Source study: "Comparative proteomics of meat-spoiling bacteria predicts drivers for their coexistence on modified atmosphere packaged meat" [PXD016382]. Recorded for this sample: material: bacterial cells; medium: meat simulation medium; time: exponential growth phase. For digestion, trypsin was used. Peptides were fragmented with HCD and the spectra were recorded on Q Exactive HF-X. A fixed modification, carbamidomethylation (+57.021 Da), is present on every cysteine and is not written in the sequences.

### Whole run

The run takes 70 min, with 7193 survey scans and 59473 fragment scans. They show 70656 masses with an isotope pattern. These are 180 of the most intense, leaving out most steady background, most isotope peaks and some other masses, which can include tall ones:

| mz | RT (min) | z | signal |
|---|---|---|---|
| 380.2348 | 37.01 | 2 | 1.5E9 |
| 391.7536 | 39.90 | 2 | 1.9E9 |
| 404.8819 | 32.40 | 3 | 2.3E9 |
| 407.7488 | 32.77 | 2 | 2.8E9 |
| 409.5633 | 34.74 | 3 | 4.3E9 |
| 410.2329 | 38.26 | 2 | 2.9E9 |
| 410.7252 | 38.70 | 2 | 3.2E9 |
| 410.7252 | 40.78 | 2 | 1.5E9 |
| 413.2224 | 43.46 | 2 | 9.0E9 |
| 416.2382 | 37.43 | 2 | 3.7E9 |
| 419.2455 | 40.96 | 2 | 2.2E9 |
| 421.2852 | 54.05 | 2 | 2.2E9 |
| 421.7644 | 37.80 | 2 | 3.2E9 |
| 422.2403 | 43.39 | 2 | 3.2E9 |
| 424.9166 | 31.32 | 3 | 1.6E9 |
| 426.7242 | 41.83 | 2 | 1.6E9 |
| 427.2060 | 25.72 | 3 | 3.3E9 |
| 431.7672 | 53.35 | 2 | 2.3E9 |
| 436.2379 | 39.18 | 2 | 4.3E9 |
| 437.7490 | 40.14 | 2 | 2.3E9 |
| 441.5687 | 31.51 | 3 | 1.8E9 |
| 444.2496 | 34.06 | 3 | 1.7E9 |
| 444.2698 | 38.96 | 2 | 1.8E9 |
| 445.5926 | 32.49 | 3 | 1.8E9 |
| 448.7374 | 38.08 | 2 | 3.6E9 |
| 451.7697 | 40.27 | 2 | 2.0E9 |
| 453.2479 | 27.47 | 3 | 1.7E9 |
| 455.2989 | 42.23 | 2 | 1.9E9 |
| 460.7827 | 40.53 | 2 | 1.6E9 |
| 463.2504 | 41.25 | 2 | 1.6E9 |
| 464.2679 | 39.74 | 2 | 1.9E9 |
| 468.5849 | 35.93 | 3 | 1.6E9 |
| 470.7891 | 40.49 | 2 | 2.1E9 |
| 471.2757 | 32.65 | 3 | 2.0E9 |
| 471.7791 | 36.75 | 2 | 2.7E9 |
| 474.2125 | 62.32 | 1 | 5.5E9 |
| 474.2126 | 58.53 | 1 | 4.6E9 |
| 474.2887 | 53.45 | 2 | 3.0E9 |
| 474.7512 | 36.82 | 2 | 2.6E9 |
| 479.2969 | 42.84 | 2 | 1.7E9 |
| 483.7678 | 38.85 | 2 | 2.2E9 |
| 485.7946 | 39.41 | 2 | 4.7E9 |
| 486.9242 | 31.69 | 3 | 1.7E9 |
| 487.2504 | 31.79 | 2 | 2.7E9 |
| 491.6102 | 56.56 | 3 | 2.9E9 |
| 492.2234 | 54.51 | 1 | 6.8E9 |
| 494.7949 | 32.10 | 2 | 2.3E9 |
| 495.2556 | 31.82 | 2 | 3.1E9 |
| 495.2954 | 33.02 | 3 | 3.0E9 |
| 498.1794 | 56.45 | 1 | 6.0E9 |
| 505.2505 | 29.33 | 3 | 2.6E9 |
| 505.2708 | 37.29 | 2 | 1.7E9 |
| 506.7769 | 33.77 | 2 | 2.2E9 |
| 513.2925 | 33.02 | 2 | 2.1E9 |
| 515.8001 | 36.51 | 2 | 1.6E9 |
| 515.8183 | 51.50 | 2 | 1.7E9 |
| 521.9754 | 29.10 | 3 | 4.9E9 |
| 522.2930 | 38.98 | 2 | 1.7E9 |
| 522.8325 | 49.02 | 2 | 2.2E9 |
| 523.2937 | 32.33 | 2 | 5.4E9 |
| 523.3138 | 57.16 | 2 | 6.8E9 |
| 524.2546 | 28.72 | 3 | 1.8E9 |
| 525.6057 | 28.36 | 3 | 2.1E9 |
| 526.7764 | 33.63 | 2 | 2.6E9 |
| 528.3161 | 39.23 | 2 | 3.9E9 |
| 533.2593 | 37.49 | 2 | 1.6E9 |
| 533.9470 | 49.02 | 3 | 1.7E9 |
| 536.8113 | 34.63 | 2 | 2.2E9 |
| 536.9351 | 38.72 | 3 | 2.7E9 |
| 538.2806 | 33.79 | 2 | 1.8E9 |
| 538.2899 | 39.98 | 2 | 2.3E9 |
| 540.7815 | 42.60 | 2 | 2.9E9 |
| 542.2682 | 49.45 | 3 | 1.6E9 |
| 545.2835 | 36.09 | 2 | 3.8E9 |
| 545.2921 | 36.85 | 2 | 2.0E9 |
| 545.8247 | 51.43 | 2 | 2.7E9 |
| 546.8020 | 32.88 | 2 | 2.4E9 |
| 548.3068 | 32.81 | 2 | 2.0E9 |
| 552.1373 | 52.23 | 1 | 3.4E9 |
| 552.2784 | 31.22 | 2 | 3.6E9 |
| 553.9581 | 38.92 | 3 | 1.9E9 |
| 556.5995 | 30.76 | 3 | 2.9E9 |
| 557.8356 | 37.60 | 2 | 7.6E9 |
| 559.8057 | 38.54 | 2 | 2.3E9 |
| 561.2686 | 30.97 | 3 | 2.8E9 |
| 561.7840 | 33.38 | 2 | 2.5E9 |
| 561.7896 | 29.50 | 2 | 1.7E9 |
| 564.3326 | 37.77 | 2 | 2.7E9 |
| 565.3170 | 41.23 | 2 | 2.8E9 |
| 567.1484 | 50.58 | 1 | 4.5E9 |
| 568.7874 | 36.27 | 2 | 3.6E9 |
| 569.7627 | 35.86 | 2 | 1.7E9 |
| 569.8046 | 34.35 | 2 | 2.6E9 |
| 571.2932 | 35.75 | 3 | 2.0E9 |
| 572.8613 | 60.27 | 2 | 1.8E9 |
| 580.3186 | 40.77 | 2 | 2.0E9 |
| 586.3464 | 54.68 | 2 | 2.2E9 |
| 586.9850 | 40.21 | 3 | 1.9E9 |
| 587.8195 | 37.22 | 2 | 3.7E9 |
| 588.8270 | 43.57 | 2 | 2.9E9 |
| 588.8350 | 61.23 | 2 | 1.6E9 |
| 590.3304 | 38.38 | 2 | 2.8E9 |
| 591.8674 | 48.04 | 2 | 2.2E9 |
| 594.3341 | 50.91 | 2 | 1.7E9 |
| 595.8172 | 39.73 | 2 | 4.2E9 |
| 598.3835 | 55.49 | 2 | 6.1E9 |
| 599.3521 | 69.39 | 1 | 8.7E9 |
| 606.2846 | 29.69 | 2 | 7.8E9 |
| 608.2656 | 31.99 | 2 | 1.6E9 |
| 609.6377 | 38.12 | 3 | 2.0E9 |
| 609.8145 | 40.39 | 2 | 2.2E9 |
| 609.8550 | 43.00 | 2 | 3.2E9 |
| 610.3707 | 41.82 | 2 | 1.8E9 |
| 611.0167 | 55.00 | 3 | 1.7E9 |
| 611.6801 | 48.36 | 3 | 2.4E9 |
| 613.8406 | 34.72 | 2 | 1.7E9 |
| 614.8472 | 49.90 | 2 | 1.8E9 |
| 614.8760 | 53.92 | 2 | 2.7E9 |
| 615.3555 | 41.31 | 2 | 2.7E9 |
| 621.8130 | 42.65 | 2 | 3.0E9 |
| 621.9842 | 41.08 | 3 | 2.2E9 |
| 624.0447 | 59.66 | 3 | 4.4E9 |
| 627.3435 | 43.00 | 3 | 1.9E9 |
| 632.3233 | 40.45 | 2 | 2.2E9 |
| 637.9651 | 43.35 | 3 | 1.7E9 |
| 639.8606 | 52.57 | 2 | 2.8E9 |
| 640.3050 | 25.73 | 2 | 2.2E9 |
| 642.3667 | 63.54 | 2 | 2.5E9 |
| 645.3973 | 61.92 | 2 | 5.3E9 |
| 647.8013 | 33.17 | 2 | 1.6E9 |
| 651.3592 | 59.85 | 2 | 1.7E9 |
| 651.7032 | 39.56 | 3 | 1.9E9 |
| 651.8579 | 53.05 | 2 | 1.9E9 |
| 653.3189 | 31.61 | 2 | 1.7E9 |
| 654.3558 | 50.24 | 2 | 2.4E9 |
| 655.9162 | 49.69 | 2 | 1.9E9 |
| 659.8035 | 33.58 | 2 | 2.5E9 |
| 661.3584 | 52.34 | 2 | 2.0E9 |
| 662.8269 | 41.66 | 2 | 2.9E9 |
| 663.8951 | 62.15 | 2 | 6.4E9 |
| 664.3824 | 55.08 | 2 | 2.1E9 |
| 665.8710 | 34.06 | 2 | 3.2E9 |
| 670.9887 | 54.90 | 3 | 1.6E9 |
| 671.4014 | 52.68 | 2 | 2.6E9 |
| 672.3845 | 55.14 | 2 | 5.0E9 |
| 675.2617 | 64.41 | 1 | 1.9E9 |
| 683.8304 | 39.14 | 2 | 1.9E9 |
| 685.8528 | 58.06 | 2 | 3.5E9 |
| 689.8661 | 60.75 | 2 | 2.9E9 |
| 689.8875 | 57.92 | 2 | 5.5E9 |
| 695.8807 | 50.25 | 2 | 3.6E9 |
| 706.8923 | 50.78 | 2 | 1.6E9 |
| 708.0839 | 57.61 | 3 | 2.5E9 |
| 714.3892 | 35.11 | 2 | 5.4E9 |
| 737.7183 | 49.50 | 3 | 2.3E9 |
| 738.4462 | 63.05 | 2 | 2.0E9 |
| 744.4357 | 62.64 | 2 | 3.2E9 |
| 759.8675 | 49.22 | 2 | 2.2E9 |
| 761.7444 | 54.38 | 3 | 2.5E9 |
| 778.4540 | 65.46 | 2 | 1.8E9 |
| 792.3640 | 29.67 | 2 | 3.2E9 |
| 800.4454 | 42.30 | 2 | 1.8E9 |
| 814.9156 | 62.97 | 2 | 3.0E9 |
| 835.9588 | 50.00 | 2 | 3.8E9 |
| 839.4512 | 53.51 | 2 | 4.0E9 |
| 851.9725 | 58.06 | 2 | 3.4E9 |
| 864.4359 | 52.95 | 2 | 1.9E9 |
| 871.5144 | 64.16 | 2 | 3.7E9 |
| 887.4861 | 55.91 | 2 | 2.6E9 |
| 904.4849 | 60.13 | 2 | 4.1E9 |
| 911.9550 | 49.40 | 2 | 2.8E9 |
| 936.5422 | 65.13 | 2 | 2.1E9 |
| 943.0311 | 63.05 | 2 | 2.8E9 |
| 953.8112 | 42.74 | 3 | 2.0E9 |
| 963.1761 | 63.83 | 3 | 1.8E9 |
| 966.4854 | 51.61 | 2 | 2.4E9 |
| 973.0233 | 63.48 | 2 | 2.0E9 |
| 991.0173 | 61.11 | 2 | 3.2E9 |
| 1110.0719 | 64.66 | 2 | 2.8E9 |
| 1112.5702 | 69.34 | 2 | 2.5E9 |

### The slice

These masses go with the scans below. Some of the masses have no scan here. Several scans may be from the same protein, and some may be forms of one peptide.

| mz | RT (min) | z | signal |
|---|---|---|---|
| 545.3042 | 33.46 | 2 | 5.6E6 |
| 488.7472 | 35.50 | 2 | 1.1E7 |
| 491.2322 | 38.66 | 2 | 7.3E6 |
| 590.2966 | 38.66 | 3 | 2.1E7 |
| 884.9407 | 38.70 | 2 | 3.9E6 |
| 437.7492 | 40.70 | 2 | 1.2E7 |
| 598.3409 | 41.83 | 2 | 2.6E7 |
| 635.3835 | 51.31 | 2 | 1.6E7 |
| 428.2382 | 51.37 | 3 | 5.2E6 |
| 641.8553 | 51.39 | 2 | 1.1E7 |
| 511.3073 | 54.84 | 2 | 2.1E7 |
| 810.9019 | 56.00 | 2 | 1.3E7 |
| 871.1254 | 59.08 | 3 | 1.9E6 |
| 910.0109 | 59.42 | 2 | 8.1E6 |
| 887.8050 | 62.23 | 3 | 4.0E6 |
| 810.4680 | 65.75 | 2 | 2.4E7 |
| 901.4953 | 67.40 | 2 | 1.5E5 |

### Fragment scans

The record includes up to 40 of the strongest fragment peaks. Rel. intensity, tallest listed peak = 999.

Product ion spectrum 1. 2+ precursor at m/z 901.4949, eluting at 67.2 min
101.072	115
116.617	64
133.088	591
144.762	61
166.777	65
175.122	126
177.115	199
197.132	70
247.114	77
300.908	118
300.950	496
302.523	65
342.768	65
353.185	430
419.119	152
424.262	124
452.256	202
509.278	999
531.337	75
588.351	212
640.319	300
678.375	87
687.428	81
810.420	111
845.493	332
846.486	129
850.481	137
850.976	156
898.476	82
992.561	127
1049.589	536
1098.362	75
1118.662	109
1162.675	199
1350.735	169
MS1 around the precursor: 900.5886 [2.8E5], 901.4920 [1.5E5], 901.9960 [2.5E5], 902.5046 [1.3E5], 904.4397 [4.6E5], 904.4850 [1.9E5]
Rank 1: (pyro)-QIQVGMLGFGTVGSGVIR
Posterior probability: 99%
Protein: Homoserine dehydrogenase (CKN69_07985, A0A7Z8G4D8)
Fragment annotation:
509.278  b5
1049.589  y11
353.185  b3
845.493  y9
640.319  b6
588.351  y6
452.256  b4
1162.675  y12
1350.735  y14
992.561  y10
175.122  y1
424.262  a4
101.072  imm(Q)
810.420  b8
687.428  y7
531.337  y5
197.132  a2

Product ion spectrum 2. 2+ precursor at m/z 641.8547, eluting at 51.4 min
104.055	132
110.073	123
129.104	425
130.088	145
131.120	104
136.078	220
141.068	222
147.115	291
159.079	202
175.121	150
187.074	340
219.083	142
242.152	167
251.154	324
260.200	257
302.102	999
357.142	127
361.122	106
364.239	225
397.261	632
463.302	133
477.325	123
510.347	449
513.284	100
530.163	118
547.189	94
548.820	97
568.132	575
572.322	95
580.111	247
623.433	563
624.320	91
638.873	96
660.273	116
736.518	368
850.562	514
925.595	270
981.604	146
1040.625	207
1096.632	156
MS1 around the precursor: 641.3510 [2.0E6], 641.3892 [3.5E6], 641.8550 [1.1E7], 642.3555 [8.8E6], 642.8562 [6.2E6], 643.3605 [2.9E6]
Rank 1: ADDMNLLIHLK
Posterior probability: 99%
Protein: Homoserine dehydrogenase (CKN69_07985, A0A7Z8G4D8)
Fragment annotation:
302.102  b3
397.261  y3
623.433  y5
850.562  y7
510.347  y4
129.104  y1-H2O
736.518  y6
187.074  b2
251.154  internal-IH
147.115  y1
260.200  y2
364.239  internal-LIH
159.079  a2
1096.632  y9
981.604  y8
130.088  y1-NH3
104.055  imm(M)
477.325  internal-LLIH
110.073  imm(H)
530.163  b5-NH3
660.273  b6
361.122  internal-DMN
548.820  y9^2+
547.189  b5

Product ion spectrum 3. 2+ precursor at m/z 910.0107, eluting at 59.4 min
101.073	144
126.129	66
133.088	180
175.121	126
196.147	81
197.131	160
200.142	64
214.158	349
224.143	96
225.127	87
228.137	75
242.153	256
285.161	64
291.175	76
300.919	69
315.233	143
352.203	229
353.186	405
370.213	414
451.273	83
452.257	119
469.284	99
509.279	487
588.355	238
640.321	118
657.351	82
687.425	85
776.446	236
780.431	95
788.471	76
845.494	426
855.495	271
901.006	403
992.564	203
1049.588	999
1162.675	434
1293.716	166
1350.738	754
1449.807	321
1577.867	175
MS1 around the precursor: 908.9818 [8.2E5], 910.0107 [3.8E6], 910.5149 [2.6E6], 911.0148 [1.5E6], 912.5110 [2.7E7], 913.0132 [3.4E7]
Relative to scan 1, this peptide measures about 17.03 Da heavier. Shared peaks include that scan's y1, y6, y7, y9, y10, y11, y12 and y14. Moved by the same mass: scan 1's b3 to 370.213, b4 to 469.284, b6 to 657.351.
Rank 1: QIQVGMLGFGTVGSGVIR
Posterior probability: 99%
Protein: Homoserine dehydrogenase (CKN69_07985, A0A7Z8G4D8)
Fragment annotation:
1049.588  y11
1350.738  y14
509.279  b5-NH3
1162.675  y12
845.494  y9
370.213  b3
353.186  b3-NH3
901.006  precursor-H2O^2+
214.158  a2
1449.807  y15
242.153  b2
588.355  y6
352.203  b3-H2O
992.564  y10
1577.867  y16
1293.716  y13
101.073  a1
175.121  y1
452.257  b4-NH3
640.321  b6-NH3
469.284  b4
224.143  b2-H2O
780.431  y16-H2O^2+
225.127  b2-NH3
687.425  y7
451.273  b4-H2O
657.351  b6
788.471  y8
228.137  internal-QV
285.161  internal-QVG
200.142  internal-QV-CO

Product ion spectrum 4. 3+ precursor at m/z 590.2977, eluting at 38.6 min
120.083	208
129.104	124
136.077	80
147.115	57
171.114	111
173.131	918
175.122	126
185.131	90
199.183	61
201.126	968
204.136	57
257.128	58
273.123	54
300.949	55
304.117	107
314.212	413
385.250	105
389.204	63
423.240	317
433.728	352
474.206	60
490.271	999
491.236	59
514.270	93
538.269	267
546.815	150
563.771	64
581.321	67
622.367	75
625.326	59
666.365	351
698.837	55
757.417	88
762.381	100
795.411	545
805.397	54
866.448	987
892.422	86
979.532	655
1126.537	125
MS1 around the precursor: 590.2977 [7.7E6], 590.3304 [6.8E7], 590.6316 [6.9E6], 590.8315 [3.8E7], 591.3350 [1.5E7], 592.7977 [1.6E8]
Rank 1: LGTTGNVFSSYQHETK
Posterior probability: 90%
Protein: Homoserine dehydrogenase (CKN69_07985, A0A7Z8G4D8)
Fragment annotation:
120.083  imm(F)
1126.537  y9
129.104  y1-H2O
171.114  b2
514.270  y4
892.422  y7
136.077  imm(Y)
563.771  y9^2+
147.115  y1
698.837  y12^2+
805.397  y6
Another precursor seems to contribute: SLLAEKDFTR, charge 2, m/z 590.33; its peaks: y1 175.122, b2 201.126, b3 314.212, b4 385.250, y3 423.240, y4 538.269, y5 666.365, b7 757.417, y6 795.411, y7 866.448, y8 979.532

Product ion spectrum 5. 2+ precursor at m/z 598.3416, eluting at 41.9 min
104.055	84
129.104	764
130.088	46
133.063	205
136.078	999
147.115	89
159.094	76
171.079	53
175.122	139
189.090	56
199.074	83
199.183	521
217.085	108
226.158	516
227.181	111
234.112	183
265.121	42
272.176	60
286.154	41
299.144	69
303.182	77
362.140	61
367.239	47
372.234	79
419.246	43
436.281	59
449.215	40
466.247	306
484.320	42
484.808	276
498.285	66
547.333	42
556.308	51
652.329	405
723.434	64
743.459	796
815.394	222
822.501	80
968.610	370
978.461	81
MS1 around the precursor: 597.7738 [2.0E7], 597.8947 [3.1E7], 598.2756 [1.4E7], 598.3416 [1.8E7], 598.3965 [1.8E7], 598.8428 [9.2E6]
Rank 1: LKEILTTYTN
Posterior probability: 90%
Protein: Uncharacterized protein (CKN69_10135, A0A7Z8CZ11)
Fragment annotation:
136.078  imm(Y)
133.063  y1
234.112  y2
217.085  y2-NH3
484.320  b4

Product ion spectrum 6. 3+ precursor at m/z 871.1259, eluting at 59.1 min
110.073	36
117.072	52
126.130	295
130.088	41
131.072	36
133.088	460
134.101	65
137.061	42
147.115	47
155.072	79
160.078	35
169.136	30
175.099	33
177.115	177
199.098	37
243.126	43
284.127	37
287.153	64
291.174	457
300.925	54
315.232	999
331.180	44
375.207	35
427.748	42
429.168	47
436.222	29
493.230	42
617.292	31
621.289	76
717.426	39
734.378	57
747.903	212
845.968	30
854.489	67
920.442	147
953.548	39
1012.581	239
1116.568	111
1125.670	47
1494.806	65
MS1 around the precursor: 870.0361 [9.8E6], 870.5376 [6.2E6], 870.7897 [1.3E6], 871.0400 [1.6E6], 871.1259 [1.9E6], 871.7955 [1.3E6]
Rank 1: VVCFREENLSWGTVIVREGFGR picked at isotope +1
Posterior probability: 55%
Protein: a variant or close relative of RDD domain-containing protein (CKN69_09645, A0A7Z8CX26), if the peptide is right
Fragment annotation:
920.442  b7
1116.568  b19^2+
331.180  a3
845.968  y15^2+
436.222  y4

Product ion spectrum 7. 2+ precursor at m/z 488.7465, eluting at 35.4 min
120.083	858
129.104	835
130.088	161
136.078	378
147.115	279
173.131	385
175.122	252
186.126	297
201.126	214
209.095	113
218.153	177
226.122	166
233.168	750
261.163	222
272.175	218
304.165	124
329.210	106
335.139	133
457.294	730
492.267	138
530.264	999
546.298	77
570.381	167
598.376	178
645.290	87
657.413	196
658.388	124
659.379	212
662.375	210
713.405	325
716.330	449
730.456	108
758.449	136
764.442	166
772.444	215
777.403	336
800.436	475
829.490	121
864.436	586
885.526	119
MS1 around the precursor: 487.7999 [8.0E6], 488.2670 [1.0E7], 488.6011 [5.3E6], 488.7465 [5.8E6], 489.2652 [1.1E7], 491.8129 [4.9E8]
Rank 1: FLADPEER
Posterior probability: 90%
Protein: Serine/threonine protein phosphatase (CKN69_05945, A0A7Z8D003)
Fragment annotation:
530.264  y4
120.083  imm(F)
233.168  a2
716.330  y6
175.122  y1
261.163  b2
304.165  y2
645.290  y5
Another precursor seems to contribute: DKNGYLDSLGKPR, charge 3, m/z 488.27; its peaks: y2 272.175, y4 457.294, y5 570.381, y6 657.413, y7 772.444, y8 885.526

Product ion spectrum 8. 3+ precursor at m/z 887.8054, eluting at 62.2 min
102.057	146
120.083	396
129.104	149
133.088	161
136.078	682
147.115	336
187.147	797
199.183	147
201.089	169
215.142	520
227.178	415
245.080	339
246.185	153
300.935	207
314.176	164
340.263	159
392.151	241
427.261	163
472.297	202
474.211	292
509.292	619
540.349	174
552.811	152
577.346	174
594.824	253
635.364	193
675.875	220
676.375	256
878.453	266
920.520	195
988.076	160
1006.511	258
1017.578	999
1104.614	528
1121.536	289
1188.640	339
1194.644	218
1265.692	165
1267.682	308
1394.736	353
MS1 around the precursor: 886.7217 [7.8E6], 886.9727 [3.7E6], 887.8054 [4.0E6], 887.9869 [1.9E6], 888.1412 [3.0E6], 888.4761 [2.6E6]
Rank 1: TLESLLHTGLEAEYSPTEISMLVK
Posterior probability: 90%
Protein: Serine/threonine protein phosphatase (CKN69_05945, A0A7Z8D003)
Fragment annotation:
1017.578  y9
187.147  a2
136.078  imm(Y)
509.292  y9^2+
1104.614  y10
215.142  b2
227.178  internal-LL
1394.736  b13
147.115  y1
1267.682  y11
1194.644  b11
920.520  y8
577.346  y5
201.089  internal-EA
1265.692  b12
314.176  internal-LEA
246.185  y2
552.811  y10^2+
129.104  y1-H2O
199.183  internal-LL-CO
102.057  imm(E)

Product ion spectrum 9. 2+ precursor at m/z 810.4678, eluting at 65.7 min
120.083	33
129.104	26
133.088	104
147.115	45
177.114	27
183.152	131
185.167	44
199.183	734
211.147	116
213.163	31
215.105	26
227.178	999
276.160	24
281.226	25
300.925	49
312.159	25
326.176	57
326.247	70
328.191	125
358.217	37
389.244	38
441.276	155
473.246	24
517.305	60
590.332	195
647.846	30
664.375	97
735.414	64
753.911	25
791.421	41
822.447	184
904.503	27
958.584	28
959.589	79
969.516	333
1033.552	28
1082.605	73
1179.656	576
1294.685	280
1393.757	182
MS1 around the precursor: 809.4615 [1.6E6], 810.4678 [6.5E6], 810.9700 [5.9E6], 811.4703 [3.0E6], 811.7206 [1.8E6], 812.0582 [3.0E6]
Rank 1: ILVDPIFSAFQLEK
Posterior probability: 90%
Alternative assignments: IIVDPIFSAFQIEK (10%)
The sequence fits with Ile and with Leu.
Protein: RDD domain-containing protein (CKN69_09645, A0A7Z8CX26)
Fragment annotation for the first candidate:
227.178  b2
199.183  a2
1179.656  y10
969.516  y8
1294.685  y11
590.332  y10^2+
822.447  y7
1393.757  y12
441.276  b4
183.152  internal-PI-CO
328.191  internal-LVD
211.147  internal-PI
664.375  y5
1082.605  y9
326.247  b3
735.414  y6
517.305  y4
326.176  internal-DPI
147.115  y1
185.167  internal-LV-CO
389.244  y3
358.217  internal-PIF
120.083  imm(F)
213.163  internal-LV
647.846  y11^2+
215.105  internal-VD
129.104  y1-H2O
312.159  internal-VDP
276.160  y2
473.246  internal-DPIF

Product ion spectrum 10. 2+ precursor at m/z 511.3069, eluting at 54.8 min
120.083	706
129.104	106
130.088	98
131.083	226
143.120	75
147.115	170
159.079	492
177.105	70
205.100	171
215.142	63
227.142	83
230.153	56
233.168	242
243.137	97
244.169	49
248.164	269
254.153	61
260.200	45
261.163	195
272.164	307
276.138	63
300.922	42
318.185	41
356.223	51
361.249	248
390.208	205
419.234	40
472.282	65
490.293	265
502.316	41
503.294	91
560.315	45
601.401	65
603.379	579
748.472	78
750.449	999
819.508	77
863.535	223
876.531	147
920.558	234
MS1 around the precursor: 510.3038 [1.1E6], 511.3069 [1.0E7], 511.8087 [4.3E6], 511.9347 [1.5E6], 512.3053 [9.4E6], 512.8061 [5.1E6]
Rank 1: TGLFLELTK
Posterior probability: 99%
Protein: Homoserine dehydrogenase (CKN69_07985, A0A7Z8G4D8)
Fragment annotation:
750.449  y6
120.083  imm(F)
603.379  y5
159.079  b2
272.164  b3
248.164  y2
490.293  y4
361.249  y3
233.168  internal-LF-CO
920.558  y8
131.083  a2
863.535  y7
390.208  internal-FLE
261.163  internal-LF
147.115  y1
129.104  y1-H2O
130.088  y1-NH3
243.137  internal-LE
503.294  internal-LFLE
472.282  y4-H2O
215.142  internal-LT
254.153  b3-H2O
230.153  y2-H2O
356.223  internal-LEL
244.169  a3
318.185  internal-GLF
419.234  b4

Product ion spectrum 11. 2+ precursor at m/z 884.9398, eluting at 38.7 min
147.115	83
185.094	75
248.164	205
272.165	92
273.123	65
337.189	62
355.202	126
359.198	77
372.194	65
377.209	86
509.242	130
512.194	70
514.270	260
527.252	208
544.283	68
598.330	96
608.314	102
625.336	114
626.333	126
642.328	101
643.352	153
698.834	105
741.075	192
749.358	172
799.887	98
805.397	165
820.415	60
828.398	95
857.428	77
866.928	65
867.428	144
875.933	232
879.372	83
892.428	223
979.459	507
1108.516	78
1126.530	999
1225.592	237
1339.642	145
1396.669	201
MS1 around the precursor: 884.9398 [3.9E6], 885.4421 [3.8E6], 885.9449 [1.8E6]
The same neutral mass as scan 4, at another charge and at about the same time. The peaks in common include scan 4's y1, y4, y6, y7, y9 and y12^2+.
Rank 1: LGTTGNVFSSYQHETK
Posterior probability: 99%
Protein: Homoserine dehydrogenase (CKN69_07985, A0A7Z8G4D8)
Fragment annotation:
1126.530  y9
979.459  y8
514.270  y4
1225.592  y10
875.933  precursor-H2O^2+
892.428  y7
527.252  b6-NH3
248.164  y2
1396.669  y12
749.358  y13^2+
805.397  y6
643.352  b7
1339.642  y11
355.202  b4-H2O
625.336  b7-H2O
698.834  y12^2+
642.328  y5
799.887  y14^2+
828.398  y15^2+
272.165  b3
377.209  y3
147.115  y1
1108.516  y9-H2O
359.198  y3-H2O
544.283  b6
372.194  internal-TGNV
273.123  internal-TGN

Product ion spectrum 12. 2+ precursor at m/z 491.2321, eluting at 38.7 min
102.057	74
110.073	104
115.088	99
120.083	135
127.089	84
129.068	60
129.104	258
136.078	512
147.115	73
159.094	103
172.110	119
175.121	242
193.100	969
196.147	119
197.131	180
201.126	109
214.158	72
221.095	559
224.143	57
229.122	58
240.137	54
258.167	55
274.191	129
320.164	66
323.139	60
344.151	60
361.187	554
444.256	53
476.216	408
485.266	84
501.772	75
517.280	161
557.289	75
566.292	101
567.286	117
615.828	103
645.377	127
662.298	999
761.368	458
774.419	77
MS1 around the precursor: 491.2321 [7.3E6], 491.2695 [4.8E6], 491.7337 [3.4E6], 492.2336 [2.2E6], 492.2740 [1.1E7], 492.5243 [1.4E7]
Rank 1: GYVWDGER
Posterior probability: 99%
Protein: Serine/threonine protein phosphatase (CKN69_05945, A0A7Z8D003)
Fragment annotation:
662.298  y5
193.100  a2
221.095  b2
361.187  y3
136.078  imm(Y)
761.368  y6
476.216  y4
175.121  y1
159.094  imm(W)
102.057  imm(E)
320.164  b3
323.139  y5-NH3^2+

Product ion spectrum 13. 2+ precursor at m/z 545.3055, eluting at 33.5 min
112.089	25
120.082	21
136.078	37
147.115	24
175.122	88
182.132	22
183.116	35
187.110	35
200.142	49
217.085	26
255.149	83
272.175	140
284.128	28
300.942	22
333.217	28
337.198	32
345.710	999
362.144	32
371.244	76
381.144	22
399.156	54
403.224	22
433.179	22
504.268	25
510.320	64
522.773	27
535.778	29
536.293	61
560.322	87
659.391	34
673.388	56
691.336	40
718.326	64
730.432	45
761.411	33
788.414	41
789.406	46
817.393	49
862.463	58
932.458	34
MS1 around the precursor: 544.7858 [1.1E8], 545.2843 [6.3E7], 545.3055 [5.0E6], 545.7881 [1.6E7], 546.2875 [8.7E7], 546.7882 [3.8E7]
Rank 1: QVTGEEISVK
Posterior probability: 90%
Protein: Homoserine dehydrogenase (CKN69_07985, A0A7Z8G4D8)
Fragment annotation:
536.293  precursor-H2O^2+
862.463  y8
200.142  a2
761.411  y7
333.217  y3
147.115  y1

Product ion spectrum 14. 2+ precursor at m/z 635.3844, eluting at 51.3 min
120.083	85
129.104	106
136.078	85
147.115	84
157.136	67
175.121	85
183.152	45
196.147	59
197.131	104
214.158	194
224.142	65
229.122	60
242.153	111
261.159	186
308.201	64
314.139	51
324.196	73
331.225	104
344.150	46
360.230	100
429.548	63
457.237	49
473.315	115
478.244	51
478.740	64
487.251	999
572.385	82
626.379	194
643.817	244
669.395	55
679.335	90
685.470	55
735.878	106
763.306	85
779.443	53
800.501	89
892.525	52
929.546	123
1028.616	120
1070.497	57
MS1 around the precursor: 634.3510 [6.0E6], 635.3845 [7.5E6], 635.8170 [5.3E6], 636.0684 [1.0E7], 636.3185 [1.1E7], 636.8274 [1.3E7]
Rank 1: QLVEDIVLVNK
Posterior probability: 99%
Protein: Serine/threonine protein phosphatase (CKN69_05945, A0A7Z8D003)
Fragment annotation:
626.379  precursor-H2O^2+
214.158  a2
261.159  y2
929.546  y8
1028.616  y9
473.315  y4
242.153  b2
129.104  y1-H2O
360.230  y3
800.501  y7
147.115  y1
572.385  y5
324.196  b3-NH3
224.142  b2-H2O
685.470  y6
779.443  b7-H2O
892.525  b8-H2O
457.237  internal-LVED
344.150  internal-VED

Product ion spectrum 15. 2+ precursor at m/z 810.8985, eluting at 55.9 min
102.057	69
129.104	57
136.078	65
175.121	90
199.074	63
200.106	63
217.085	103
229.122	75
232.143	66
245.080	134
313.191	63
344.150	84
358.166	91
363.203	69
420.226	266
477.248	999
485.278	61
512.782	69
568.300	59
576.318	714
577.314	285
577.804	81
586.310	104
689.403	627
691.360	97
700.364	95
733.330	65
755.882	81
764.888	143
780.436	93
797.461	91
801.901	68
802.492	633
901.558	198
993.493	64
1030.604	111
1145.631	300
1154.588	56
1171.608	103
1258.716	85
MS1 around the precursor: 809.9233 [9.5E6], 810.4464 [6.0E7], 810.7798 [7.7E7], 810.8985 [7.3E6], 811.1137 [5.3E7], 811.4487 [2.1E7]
Rank 1: QSIGNQFIEWADGR
Posterior probability: 90%
Protein: Uncharacterized protein (CKN69_10135, A0A7Z8CZ11)
Fragment annotation:
175.121  y1
801.901  precursor-H2O^2+
232.143  y2
733.330  y6
993.493  y8
199.074  b2-NH3

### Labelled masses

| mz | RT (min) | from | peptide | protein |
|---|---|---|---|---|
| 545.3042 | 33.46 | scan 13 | QVTGEEISVK | Homoserine dehydrogenase (A0A7Z8G4D8) |
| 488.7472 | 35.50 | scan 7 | FLADPEER | Serine/threonine protein phosphatase (A0A7Z8D003) |
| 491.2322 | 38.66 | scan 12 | GYVWDGER | Serine/threonine protein phosphatase (A0A7Z8D003) |
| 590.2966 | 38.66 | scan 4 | LGTTGNVFSSYQHETK | Homoserine dehydrogenase (A0A7Z8G4D8) |
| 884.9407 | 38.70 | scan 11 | LGTTGNVFSSYQHETK | Homoserine dehydrogenase (A0A7Z8G4D8) |
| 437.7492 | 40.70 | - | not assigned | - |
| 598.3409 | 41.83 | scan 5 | LKEILTTYTN | Uncharacterized protein (A0A7Z8CZ11) |
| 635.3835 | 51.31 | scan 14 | QLVEDIVLVNK | Serine/threonine protein phosphatase (A0A7Z8D003) |
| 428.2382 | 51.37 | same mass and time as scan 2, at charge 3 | ADDMNLLIHLK | Homoserine dehydrogenase (A0A7Z8G4D8) |
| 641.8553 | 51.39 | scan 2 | ADDMNLLIHLK | Homoserine dehydrogenase (A0A7Z8G4D8) |
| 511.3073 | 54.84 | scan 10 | TGLFLELTK | Homoserine dehydrogenase (A0A7Z8G4D8) |
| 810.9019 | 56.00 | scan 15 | QSIGNQFIEWADGR | Uncharacterized protein (A0A7Z8CZ11) |
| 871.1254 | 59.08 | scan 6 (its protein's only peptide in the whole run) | VVCFREENLSWGTVIVREGFGR picked at isotope +1 (uncertain) | a variant or close relative of RDD domain-containing protein (A0A7Z8CX26), if the peptide is right (rests on one peptide) |
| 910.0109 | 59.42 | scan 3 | QIQVGMLGFGTVGSGVIR | Homoserine dehydrogenase (A0A7Z8G4D8) |
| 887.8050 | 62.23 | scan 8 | TLESLLHTGLEAEYSPTEISMLVK | Serine/threonine protein phosphatase (A0A7Z8D003) |
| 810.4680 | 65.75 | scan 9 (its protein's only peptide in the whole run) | ILVDPIFSAFQLEK | RDD domain-containing protein (A0A7Z8CX26) (rests on one peptide) |
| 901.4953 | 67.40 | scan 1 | (pyro)-QIQVGMLGFGTVGSGVIR | Homoserine dehydrogenase (A0A7Z8G4D8) |

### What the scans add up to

- Scans 1, 2, 3, 4, 10, 11 and 13: 5 peptides of Homoserine dehydrogenase (CKN69_07985, A0A7Z8G4D8). These scans cover residues 4-21, 32-41, 324-339, 360-368 and 414-424 of its 428 residues.
- Scans 5 and 15: 2 peptides of Uncharacterized protein (CKN69_10135, A0A7Z8CZ11). These scans cover residues 135-148 and 300-309 of its 309 residues.
- Scans 7, 8, 12 and 14: 4 peptides of Serine/threonine protein phosphatase (CKN69_05945, A0A7Z8D003). These scans cover residues 76-83, 95-118 and 227-245 of its 245 residues.